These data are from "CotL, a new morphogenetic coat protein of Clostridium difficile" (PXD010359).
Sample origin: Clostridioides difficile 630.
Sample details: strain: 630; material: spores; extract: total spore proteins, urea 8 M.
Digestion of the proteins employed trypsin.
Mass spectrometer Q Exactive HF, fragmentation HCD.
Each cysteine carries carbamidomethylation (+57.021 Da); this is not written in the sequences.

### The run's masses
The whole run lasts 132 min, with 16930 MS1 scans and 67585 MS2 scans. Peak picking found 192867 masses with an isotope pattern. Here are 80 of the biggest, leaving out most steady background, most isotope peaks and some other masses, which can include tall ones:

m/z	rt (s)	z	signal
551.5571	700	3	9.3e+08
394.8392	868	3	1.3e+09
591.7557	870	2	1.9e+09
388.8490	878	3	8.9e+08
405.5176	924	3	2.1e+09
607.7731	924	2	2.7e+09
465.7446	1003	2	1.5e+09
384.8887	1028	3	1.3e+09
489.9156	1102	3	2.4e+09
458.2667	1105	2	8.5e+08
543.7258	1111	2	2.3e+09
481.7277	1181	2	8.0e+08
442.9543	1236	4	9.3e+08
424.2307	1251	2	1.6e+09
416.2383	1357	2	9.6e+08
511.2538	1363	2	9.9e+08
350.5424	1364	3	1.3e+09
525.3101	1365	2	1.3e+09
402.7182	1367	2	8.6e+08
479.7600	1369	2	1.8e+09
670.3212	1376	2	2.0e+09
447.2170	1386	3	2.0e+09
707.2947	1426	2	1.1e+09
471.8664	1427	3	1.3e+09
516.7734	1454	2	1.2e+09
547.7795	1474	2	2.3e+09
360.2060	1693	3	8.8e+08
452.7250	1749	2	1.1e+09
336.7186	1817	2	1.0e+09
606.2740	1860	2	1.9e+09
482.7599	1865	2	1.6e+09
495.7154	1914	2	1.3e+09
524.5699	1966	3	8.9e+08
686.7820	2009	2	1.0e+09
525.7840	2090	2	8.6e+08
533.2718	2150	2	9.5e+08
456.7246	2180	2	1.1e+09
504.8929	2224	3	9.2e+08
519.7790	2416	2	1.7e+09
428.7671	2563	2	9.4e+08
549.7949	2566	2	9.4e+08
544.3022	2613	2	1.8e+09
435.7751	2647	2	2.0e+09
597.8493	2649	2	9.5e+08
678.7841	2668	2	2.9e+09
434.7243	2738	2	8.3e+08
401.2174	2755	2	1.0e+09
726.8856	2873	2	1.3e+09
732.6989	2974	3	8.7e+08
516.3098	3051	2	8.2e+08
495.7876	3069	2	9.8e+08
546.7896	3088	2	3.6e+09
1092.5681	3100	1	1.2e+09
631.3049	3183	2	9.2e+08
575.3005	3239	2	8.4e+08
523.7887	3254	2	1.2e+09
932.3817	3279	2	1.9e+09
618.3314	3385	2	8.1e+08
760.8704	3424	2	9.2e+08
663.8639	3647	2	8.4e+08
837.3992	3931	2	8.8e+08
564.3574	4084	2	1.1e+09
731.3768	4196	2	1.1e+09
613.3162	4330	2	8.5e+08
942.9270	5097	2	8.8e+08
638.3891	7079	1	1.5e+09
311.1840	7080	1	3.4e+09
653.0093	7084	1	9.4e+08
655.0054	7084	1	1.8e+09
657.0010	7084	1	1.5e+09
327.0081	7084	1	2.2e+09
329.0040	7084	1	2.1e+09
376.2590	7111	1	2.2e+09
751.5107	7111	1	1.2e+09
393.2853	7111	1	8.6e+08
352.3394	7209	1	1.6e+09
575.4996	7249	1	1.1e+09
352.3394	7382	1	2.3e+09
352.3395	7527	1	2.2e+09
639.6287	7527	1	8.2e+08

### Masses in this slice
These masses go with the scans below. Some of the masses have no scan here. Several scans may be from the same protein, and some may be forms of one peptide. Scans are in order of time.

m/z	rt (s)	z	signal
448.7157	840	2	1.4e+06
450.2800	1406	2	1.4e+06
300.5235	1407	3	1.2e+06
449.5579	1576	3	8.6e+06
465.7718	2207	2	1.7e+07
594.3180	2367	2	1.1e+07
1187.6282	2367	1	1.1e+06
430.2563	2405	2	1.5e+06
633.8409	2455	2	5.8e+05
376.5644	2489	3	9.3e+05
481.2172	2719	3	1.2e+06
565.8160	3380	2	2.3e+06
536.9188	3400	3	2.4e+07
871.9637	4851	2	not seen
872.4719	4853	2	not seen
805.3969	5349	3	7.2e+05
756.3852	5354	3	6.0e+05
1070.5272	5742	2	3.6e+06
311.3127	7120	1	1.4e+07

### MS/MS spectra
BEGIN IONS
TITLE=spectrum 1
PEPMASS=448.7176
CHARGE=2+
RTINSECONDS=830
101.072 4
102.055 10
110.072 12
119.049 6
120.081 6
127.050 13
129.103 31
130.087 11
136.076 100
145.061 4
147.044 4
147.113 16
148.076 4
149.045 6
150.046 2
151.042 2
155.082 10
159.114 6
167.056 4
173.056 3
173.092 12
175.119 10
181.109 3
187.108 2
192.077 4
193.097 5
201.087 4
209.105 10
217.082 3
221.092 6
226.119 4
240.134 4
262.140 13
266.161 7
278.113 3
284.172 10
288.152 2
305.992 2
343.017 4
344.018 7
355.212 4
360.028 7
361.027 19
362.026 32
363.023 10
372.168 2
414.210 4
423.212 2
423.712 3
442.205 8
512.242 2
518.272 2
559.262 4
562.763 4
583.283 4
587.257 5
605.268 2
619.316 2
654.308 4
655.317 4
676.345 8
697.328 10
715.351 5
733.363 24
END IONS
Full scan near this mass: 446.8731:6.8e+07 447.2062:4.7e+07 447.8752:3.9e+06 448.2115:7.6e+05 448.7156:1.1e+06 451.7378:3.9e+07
Likeliest peptide: YGGTYAHK 99%
Source protein: Conjugative transposon protein Tn1549-like, CTn2-Orf17 (CD630_04220, Q188L3)
Peak labels: 110.07 (immonium H), 129.10 (y1-H2O), 130.09 (y1-NH3), 136.08 (immonium Y), 147.11 (y1), 193.10 (a2), 221.09 (b2), 266.16 (y2-H2O), 278.11 (b3), 284.17 (y2), 355.21 (y3), 372.17 (int YAH), 518.27 (y4), 619.32 (y5), 676.35 (y6), 715.35 (y7-H2O), 733.36 (y7)

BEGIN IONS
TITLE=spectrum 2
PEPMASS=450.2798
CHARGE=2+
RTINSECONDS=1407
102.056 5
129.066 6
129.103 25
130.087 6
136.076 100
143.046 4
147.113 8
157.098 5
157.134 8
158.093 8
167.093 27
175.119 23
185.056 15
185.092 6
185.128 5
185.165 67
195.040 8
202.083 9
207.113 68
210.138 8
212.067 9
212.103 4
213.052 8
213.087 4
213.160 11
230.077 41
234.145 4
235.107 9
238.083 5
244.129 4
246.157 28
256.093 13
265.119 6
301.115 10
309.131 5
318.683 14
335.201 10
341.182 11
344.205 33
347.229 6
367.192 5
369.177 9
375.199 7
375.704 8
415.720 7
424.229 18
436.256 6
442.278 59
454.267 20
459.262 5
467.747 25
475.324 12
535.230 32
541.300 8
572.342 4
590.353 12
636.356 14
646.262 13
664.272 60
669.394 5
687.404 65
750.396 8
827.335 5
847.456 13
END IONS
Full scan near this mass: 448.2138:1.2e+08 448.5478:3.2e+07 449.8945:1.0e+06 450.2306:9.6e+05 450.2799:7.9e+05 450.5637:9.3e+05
Likeliest peptide: LVPDKLSK 99%
Source protein: Conjugative transposon protein Tn1549-like, CTn2-Orf17 (CD630_04220, Q188L3)
Peak labels: 129.10 (y1-H2O), 130.09 (y1-NH3), 147.11 (y1), 185.17 (a2), 213.16 (b2), 234.15 (y2), 335.20 (y6-H2O++), 341.18 (int PDK), 344.21 (y6++), 347.23 (y3), 454.27 (int PDKL), 475.32 (y4), 541.30 (int PDKLS), 572.34 (y5-H2O), 590.35 (y5), 669.39 (y6-H2O), 687.40 (y6)

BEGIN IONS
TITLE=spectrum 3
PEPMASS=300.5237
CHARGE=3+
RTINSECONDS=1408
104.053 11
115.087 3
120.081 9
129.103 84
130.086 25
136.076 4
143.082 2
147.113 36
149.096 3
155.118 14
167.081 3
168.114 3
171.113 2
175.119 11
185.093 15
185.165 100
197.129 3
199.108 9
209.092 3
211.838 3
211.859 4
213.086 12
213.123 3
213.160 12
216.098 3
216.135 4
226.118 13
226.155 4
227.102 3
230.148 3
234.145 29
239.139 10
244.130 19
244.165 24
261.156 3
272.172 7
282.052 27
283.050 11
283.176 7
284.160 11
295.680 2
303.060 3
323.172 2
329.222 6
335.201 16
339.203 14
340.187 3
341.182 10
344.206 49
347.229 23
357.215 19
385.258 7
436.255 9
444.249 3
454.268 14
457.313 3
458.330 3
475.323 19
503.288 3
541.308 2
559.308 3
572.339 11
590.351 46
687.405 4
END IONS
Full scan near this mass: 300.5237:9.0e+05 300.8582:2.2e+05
Same neutral mass as scan 2, in a different charge state and at about the same time. Shared peaks include that scan's b2, y1, y2, y3, y4, y5, y6 and y6++.
Likeliest peptide: LVPDKLSK 99%
Source protein: Conjugative transposon protein Tn1549-like, CTn2-Orf17 (CD630_04220, Q188L3)
Peak labels: 129.10 (y1-H2O), 130.09 (y1-NH3), 147.11 (y1), 185.09 (int PD-CO), 185.17 (a2), 197.13 (int VP), 213.09 (int PD), 213.16 (b2), 216.14 (y2-H2O), 234.15 (y2), 244.13 (int DK), 295.68 (y5++), 329.22 (y3-H2O), 335.20 (y6-H2O++), 341.18 (int PDK), 344.21 (y6++), 347.23 (y3), 357.22 (int DKL), 444.25 (int DKLS), 454.27 (int PDKL), 457.31 (y4-H2O), 475.32 (y4), 572.34 (y5-H2O), 590.35 (y5), 687.41 (y6)

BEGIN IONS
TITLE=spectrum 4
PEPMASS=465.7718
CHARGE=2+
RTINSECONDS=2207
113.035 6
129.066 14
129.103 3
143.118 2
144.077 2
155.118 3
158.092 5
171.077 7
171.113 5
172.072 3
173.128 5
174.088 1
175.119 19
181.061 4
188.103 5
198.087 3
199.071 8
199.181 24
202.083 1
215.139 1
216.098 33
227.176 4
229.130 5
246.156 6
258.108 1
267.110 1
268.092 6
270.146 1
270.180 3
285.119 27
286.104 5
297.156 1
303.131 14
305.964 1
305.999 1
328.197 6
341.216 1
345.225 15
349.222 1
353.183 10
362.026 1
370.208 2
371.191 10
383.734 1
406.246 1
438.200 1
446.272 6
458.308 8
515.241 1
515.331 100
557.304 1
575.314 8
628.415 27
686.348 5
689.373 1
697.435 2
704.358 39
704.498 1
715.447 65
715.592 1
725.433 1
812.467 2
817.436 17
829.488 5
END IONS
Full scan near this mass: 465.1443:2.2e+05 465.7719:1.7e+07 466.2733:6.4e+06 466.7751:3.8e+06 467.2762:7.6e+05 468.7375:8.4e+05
Likeliest peptide: TNSIGIVAR 99%
Source protein: Conjugative transposon protein Tn1549-like, CTn2-Orf17 (CD630_04220, Q188L3)
Peak labels: 143.12 (int IG-CO), 158.09 (y1-NH3), 171.11 (int IG), 174.09 (int NS-CO), 175.12 (y1), 188.10 (a2), 198.09 (b2-H2O), 199.07 (b2-NH3), 202.08 (int NS), 216.10 (b2), 229.13 (y2-NH3), 246.16 (y2), 270.18 (int GIV), 285.12 (b3-H2O), 286.10 (b3-NH3), 303.13 (b3), 328.20 (y3-NH3), 341.22 (int GIVA), 345.23 (y3), 349.22 (y7-H2O++), 406.25 (y8-H2O++), 458.31 (y4), 515.33 (y5), 628.42 (y6), 697.44 (y7-H2O), 715.45 (y7), 812.47 (y8-NH3), 829.49 (y8)

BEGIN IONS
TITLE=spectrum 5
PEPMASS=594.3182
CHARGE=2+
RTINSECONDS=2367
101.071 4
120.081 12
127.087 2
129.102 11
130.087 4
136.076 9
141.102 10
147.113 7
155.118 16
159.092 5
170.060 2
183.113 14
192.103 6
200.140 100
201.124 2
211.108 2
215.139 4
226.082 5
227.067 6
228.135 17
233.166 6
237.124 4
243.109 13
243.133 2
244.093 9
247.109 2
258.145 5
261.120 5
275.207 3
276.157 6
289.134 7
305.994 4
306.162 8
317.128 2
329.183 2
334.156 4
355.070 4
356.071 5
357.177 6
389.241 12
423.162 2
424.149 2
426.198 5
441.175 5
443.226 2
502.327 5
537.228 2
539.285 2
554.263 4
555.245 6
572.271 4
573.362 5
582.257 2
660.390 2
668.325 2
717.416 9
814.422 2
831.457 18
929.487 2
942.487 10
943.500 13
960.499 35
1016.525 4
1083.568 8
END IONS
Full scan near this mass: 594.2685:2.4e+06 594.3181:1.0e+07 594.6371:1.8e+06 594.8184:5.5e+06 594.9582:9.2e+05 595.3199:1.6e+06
Likeliest peptide: NIENGSALIEK 99%
Source protein: Conjugative transposon protein Tn1549-like, CTn2-Orf17 (CD630_04220, Q188L3)
Peak labels: 129.10 (y1-H2O), 130.09 (y1-NH3), 147.11 (y1), 200.14 (a2), 211.11 (b2-NH3), 215.14 (int IE-CO), 226.08 (int EN-H2O), 228.14 (b2), 243.13 (int IE), 244.09 (int EN), 258.15 (y2-H2O), 276.16 (y2), 329.18 (a3), 357.18 (b3), 389.24 (y3), 502.33 (y4), 573.36 (y5), 660.39 (y6), 717.42 (y7), 814.42 (y8-NH3), 831.46 (y8), 942.49 (y9-H2O), 960.50 (y9)

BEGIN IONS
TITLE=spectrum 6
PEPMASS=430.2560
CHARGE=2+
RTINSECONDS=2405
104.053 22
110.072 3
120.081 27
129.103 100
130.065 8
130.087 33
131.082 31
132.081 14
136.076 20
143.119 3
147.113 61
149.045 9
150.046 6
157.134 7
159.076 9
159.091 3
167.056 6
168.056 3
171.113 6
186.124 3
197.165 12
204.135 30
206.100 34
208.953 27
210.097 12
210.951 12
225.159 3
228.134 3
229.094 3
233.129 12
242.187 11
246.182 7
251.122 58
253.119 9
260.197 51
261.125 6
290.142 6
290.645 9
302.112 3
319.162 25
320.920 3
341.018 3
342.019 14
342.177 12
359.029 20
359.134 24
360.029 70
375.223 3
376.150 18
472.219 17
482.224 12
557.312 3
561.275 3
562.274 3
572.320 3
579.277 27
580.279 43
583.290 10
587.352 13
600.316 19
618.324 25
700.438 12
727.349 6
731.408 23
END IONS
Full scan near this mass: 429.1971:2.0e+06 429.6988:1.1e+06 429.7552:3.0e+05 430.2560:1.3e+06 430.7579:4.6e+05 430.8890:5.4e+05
Likeliest peptide: KLGWDIK 85%
Source protein: Conjugative transposon protein Tn1549-like, CTn2-Orf17 (CD630_04220, Q188L3)
Peak labels: 129.10 (y1-H2O), 130.09 (y1-NH3), 147.11 (y1), 159.09 (immonium W), 225.16 (b2-NH3), 242.19 (b2), 260.20 (y2), 359.13 (int GWD), 375.22 (y3), 472.22 (int LGWD), 572.32 (a5), 583.29 (b5-NH3), 600.32 (b5), 618.32 (y5), 731.41 (y6)

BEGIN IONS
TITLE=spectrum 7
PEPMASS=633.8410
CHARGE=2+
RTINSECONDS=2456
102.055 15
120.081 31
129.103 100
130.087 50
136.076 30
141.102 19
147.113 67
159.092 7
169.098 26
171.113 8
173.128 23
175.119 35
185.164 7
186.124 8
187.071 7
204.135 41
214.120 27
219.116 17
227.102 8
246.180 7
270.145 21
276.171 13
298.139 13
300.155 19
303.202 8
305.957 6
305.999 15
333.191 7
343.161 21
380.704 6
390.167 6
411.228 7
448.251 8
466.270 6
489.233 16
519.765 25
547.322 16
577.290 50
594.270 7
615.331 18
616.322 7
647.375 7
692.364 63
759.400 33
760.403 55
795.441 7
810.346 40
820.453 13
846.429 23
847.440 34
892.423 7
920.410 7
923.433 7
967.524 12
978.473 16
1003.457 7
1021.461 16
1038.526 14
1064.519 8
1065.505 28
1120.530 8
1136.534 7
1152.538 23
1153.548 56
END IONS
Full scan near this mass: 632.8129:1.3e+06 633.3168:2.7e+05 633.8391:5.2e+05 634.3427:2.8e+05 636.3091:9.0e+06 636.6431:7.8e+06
Likeliest peptide: IGEFKPEYVGK 99%
Source protein: Conjugative transposon protein DUF1016 family, Tn1549-like, CTn5-Orf18 (CD630_18600, Q187H1)
Peak labels: 102.06 (immonium E), 120.08 (immonium F), 129.10 (y1-H2O), 130.09 (y1-NH3), 136.08 (immonium Y), 147.11 (y1), 171.11 (b2), 186.12 (y2-H2O), 204.14 (y2), 300.16 (b3), 303.20 (y3), 390.17 (int PEY), 466.27 (y4), 489.23 (int PEYV), 577.29 (y10++), 692.36 (y6), 820.45 (y7), 967.52 (y8)
Likely co-fragmented peptide: VNEISETCWK, 2+, precursor 633.29. Ions: 214.12 (b2), 333.19 (y2), 343.16 (b3), 594.27 (y4), 810.35 (y6), 923.43 (y7)

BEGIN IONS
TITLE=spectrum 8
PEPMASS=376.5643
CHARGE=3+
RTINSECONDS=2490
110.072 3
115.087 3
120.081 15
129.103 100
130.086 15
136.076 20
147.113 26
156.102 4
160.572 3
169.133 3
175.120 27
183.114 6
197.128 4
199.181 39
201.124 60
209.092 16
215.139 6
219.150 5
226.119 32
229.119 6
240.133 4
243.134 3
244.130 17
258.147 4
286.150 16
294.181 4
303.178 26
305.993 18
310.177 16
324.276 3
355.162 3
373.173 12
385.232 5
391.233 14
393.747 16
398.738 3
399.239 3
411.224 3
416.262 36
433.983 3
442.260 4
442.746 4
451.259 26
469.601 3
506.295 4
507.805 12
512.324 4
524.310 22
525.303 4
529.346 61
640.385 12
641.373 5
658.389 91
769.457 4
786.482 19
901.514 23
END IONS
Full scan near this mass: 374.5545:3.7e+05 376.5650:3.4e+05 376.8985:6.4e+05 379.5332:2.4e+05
Likeliest peptide: LIDKELLQR 99%
Source protein: Conjugative transposon protein DUF1016 family, Tn1549-like, CTn5-Orf18 (CD630_18600, Q187H1)
Peak labels: 175.12 (y1), 199.18 (a2), 201.12 (int ID-CO), 215.14 (int EL-CO), 229.12 (int ID), 240.13 (int KE-H2O), 243.13 (int EL), 244.13 (int DK), 258.15 (int KE), 286.15 (y2-NH3), 303.18 (y2), 355.16 (int DKE-H2O), 373.17 (int DKE), 385.23 (y6-NH3++), 393.75 (y6++), 399.24 (y3-NH3), 416.26 (y3), 442.75 (y7-NH3++), 451.26 (y7++), 507.81 (y8++), 512.32 (y4-NH3), 529.35 (y4), 640.39 (y5-H2O), 658.39 (y5), 769.46 (y6-NH3), 786.48 (y6), 901.51 (y7)

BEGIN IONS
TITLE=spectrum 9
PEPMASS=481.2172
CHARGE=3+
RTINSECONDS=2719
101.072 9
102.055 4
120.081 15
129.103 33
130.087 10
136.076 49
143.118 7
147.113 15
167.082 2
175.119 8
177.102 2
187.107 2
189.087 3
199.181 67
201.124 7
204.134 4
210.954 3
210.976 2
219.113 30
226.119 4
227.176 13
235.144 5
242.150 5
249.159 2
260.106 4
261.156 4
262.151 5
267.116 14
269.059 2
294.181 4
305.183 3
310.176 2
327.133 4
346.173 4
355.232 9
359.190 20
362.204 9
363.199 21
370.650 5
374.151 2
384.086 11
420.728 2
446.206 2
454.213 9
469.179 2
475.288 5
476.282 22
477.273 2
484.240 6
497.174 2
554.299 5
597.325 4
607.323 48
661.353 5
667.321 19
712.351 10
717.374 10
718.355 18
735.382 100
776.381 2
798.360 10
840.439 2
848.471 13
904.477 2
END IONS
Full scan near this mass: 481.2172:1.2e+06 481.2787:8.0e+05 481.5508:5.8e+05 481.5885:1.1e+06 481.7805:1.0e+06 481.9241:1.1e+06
Likeliest peptide: unknown

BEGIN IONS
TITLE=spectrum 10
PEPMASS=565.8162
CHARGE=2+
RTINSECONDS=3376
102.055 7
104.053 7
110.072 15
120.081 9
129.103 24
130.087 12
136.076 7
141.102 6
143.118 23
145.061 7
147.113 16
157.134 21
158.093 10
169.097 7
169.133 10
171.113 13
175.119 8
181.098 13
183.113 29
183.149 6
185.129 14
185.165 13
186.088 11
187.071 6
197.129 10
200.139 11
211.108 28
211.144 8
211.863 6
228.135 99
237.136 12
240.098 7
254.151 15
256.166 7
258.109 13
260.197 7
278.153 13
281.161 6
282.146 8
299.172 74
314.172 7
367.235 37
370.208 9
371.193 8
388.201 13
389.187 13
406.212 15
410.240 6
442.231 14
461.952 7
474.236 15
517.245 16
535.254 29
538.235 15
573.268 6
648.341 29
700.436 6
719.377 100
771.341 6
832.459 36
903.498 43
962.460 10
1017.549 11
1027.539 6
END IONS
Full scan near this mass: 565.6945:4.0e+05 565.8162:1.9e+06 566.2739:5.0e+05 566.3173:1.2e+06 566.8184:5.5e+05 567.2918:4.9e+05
Likeliest peptide: LNAIAIEQMK 99%
Source protein: Conjugative transposon protein Tn1549-like, CTn2-Orf17 (CD630_04220, Q188L3)
Peak labels: 102.06 (immonium E), 104.05 (immonium M), 129.10 (y1-H2O), 130.09 (y1-NH3), 147.11 (y1), 157.13 (int AI-CO), 158.09 (int NA-CO), 185.13 (int AI), 186.09 (int NA), 200.14 (a2), 211.11 (b2-NH3), 228.14 (b2), 240.10 (int EQ-H2O), 256.17 (int AIA), 258.11 (int EQ), 278.15 (y2), 281.16 (b3-H2O), 282.15 (b3-NH3), 299.17 (b3), 314.17 (int AIE), 370.21 (int NAIA), 371.19 (int IEQ), 388.20 (y3-H2O), 389.19 (y3-NH3), 406.21 (y3), 442.23 (int AIEQ), 517.25 (y4-H2O), 535.25 (y4), 648.34 (y5), 719.38 (y6), 832.46 (y7), 903.50 (y8), 1017.55 (y9)

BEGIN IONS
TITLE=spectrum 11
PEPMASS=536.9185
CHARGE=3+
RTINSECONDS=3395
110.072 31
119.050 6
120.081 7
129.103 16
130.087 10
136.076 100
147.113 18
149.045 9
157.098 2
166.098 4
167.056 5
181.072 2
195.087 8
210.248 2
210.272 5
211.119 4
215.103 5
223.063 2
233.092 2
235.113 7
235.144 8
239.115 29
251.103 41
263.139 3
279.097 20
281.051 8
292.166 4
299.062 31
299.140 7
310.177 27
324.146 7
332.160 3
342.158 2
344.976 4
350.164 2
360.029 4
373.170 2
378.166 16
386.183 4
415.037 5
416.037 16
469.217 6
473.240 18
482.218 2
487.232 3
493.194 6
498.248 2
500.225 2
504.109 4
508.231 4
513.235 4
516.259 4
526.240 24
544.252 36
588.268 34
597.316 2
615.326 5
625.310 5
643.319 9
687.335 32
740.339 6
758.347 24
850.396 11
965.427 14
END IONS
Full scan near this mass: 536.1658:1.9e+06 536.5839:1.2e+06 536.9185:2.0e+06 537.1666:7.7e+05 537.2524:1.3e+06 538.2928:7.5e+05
Likeliest peptide: unknown

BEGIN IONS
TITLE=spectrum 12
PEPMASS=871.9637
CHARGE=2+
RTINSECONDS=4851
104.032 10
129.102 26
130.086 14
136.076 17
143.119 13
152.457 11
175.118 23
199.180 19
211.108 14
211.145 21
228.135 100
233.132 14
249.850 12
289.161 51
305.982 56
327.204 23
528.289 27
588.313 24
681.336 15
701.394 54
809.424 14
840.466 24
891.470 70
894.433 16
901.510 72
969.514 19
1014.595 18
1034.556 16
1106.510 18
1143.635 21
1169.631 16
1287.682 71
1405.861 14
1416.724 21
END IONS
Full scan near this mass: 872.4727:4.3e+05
Likeliest peptide: INVEGSEISIIAIDNR 99%
Source protein: Conjugative transposon protein Tn1549-like, CTn2-Orf17 (CD630_04220, Q188L3)
Peak labels: 175.12 (y1), 211.11 (b2-NH3), 228.14 (b2), 289.16 (y2), 327.20 (b3), 588.31 (y5), 701.39 (y6), 901.51 (y8), 1014.60 (y9), 1143.64 (y10), 1287.68 (y12), 1416.72 (y13)

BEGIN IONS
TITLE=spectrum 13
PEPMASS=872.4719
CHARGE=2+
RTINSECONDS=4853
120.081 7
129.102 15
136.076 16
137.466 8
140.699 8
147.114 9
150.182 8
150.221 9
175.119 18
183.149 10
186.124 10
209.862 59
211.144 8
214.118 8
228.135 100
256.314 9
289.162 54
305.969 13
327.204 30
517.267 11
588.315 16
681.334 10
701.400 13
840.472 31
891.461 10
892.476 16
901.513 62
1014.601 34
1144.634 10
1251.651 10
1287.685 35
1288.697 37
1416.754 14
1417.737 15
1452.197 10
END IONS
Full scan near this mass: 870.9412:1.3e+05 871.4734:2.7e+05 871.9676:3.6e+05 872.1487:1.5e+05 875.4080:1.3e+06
Likeliest peptide: INVEGSEISIIAIDNR isolated at M+1 99%
Source protein: Conjugative transposon protein Tn1549-like, CTn2-Orf17 (CD630_04220, Q188L3)
Peak labels: 175.12 (y1), 186.12 (int NV-CO), 214.12 (int NV), 228.14 (b2), 289.16 (y2), 327.20 (b3), 517.27 (y4), 588.32 (y5), 701.40 (y6), 901.51 (y8), 1014.60 (y9), 1287.69 (y12), 1288.70 (y12 M+1), 1416.75 (y13)

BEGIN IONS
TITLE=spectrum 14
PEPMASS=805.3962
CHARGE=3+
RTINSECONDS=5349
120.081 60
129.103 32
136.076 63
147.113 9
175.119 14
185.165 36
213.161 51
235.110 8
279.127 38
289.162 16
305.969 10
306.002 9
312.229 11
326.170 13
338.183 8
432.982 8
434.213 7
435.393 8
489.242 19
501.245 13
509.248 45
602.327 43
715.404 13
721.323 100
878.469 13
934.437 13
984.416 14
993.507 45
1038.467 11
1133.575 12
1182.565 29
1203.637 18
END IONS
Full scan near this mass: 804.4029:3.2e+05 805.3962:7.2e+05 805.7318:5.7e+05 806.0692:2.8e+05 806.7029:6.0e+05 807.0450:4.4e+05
Likeliest peptide: M(ox)KYNNTSEINPLDYILGQER 90%
Source protein: endopeptidase La (CD630_05640, Q189A7)
Peak labels: 136.08 (immonium Y), 175.12 (y1), 326.17 (int PLD), 489.24 (y4), 602.33 (y5), 715.40 (y6), 878.47 (y7), 984.42 (b8), 993.51 (y8), 1203.64 (y10)
Likely co-fragmented peptide: LVVLTDASGNYVFTNVPDGNYR, 3+, precursor 805.41. Ions: 213.16 (b2), 312.23 (b3), 338.18 (y2), 509.25 (y4), 721.32 (y6), 934.44 (y8)

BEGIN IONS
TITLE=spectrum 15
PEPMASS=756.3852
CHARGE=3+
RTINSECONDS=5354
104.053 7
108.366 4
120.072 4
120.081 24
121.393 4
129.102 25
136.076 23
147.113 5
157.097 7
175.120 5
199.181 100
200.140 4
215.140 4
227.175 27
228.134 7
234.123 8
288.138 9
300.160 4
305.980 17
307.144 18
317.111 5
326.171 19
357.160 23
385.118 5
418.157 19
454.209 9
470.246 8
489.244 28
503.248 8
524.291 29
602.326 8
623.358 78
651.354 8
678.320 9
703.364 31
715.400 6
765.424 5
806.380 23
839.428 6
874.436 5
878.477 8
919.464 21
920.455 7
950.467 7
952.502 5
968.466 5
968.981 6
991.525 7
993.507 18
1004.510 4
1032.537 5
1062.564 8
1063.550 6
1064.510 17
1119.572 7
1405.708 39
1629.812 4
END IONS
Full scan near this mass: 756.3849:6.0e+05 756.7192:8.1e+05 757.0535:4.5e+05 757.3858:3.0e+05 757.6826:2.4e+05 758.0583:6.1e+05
Relative to scan 14, this peptide measures about 147.03 Da lighter. Shared peaks include scan 14's y1, y4, y5, y6, y7 and y8.
Likeliest peptide: KYNNTSEINPLDYILGQER 98%
Source protein: endopeptidase La (CD630_05640, Q189A7)
Peak labels: 136.08 (immonium Y), 175.12 (y1), 489.24 (y4), 602.33 (y5), 715.40 (y6), 874.44 (y15++), 878.48 (y7), 950.47 (b8), 993.51 (y8), 1064.51 (b9), 1629.81 (y14-NH3)

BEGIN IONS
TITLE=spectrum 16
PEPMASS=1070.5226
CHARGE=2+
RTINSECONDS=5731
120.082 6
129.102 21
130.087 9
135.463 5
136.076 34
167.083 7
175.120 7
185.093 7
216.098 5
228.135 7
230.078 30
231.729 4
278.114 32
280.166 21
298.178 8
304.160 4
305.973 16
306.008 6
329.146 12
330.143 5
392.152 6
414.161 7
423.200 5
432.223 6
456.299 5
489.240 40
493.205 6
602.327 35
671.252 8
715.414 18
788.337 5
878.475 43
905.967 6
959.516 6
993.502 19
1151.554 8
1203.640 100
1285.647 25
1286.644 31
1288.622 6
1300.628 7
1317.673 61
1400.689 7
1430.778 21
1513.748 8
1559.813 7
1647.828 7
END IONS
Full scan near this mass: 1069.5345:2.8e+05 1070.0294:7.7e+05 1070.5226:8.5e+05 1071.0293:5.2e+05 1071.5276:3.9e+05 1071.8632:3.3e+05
Likeliest peptide: YNNTSEINPLDYILGQER isolated at M+1 99%
Source protein: endopeptidase La (CD630_05640, Q189A7)
Peak labels: 136.08 (immonium Y), 175.12 (y1), 216.10 (int NT), 228.14 (int IN), 278.11 (b2), 304.16 (y2), 330.14 (int NNT), 392.15 (b3), 432.22 (y3), 489.24 (y4), 493.21 (b4), 602.33 (y5), 715.41 (y6), 878.48 (y7), 993.50 (y8), 1203.64 (y10), 1317.67 (y11), 1430.78 (y12), 1559.81 (y13)

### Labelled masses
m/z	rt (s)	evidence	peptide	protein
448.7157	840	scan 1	YGGTYAHK	Conjugative transposon protein Tn1549-like, CTn2-Orf17 (Q188L3)
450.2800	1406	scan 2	LVPDKLSK	Conjugative transposon protein Tn1549-like, CTn2-Orf17 (Q188L3)
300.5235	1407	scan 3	LVPDKLSK	Conjugative transposon protein Tn1549-like, CTn2-Orf17 (Q188L3)
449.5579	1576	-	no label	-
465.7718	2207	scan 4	TNSIGIVAR	Conjugative transposon protein Tn1549-like, CTn2-Orf17 (Q188L3)
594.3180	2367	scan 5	NIENGSALIEK	Conjugative transposon protein Tn1549-like, CTn2-Orf17 (Q188L3)
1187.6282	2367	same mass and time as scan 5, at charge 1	NIENGSALIEK	Conjugative transposon protein Tn1549-like, CTn2-Orf17 (Q188L3)
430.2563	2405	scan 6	KLGWDIK	Conjugative transposon protein Tn1549-like, CTn2-Orf17 (Q188L3)
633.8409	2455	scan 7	IGEFKPEYVGK	Conjugative transposon protein DUF1016 family, Tn1549-like, CTn5-Orf18 (Q187H1)
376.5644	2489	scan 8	LIDKELLQR	Conjugative transposon protein DUF1016 family, Tn1549-like, CTn5-Orf18 (Q187H1)
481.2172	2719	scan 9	no label	-
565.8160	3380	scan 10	LNAIAIEQMK	Conjugative transposon protein Tn1549-like, CTn2-Orf17 (Q188L3)
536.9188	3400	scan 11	no label	-
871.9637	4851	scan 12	INVEGSEISIIAIDNR	Conjugative transposon protein Tn1549-like, CTn2-Orf17 (Q188L3)
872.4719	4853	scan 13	INVEGSEISIIAIDNR isolated at M+1	Conjugative transposon protein Tn1549-like, CTn2-Orf17 (Q188L3)
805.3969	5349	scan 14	M(ox)KYNNTSEINPLDYILGQER	endopeptidase La (Q189A7)
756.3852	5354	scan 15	KYNNTSEINPLDYILGQER	endopeptidase La (Q189A7)
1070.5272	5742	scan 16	YNNTSEINPLDYILGQER isolated at M+1	endopeptidase La (Q189A7)
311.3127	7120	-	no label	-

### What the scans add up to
- Scans 1, 2, 3, 4, 5, 6, 10, 12 and 13: 7 peptides of Conjugative transposon protein Tn1549-like, CTn2-Orf17 (CD630_04220, Q188L3). These scans cover residues 4-19, 30-40, 90-98, 102-109, 141-147, 166-173 and 246-255 of its 267 residues.
- Scans 7 and 8: 2 peptides of Conjugative transposon protein DUF1016 family, Tn1549-like, CTn5-Orf18 (CD630_18600, Q187H1). These scans cover residues 257-267 and 321-329 of its 348 residues.
- Scans 14, 15 and 16: 3 peptides of endopeptidase La (CD630_05640, Q189A7). These scans cover residues 1-20 of its 745 residues.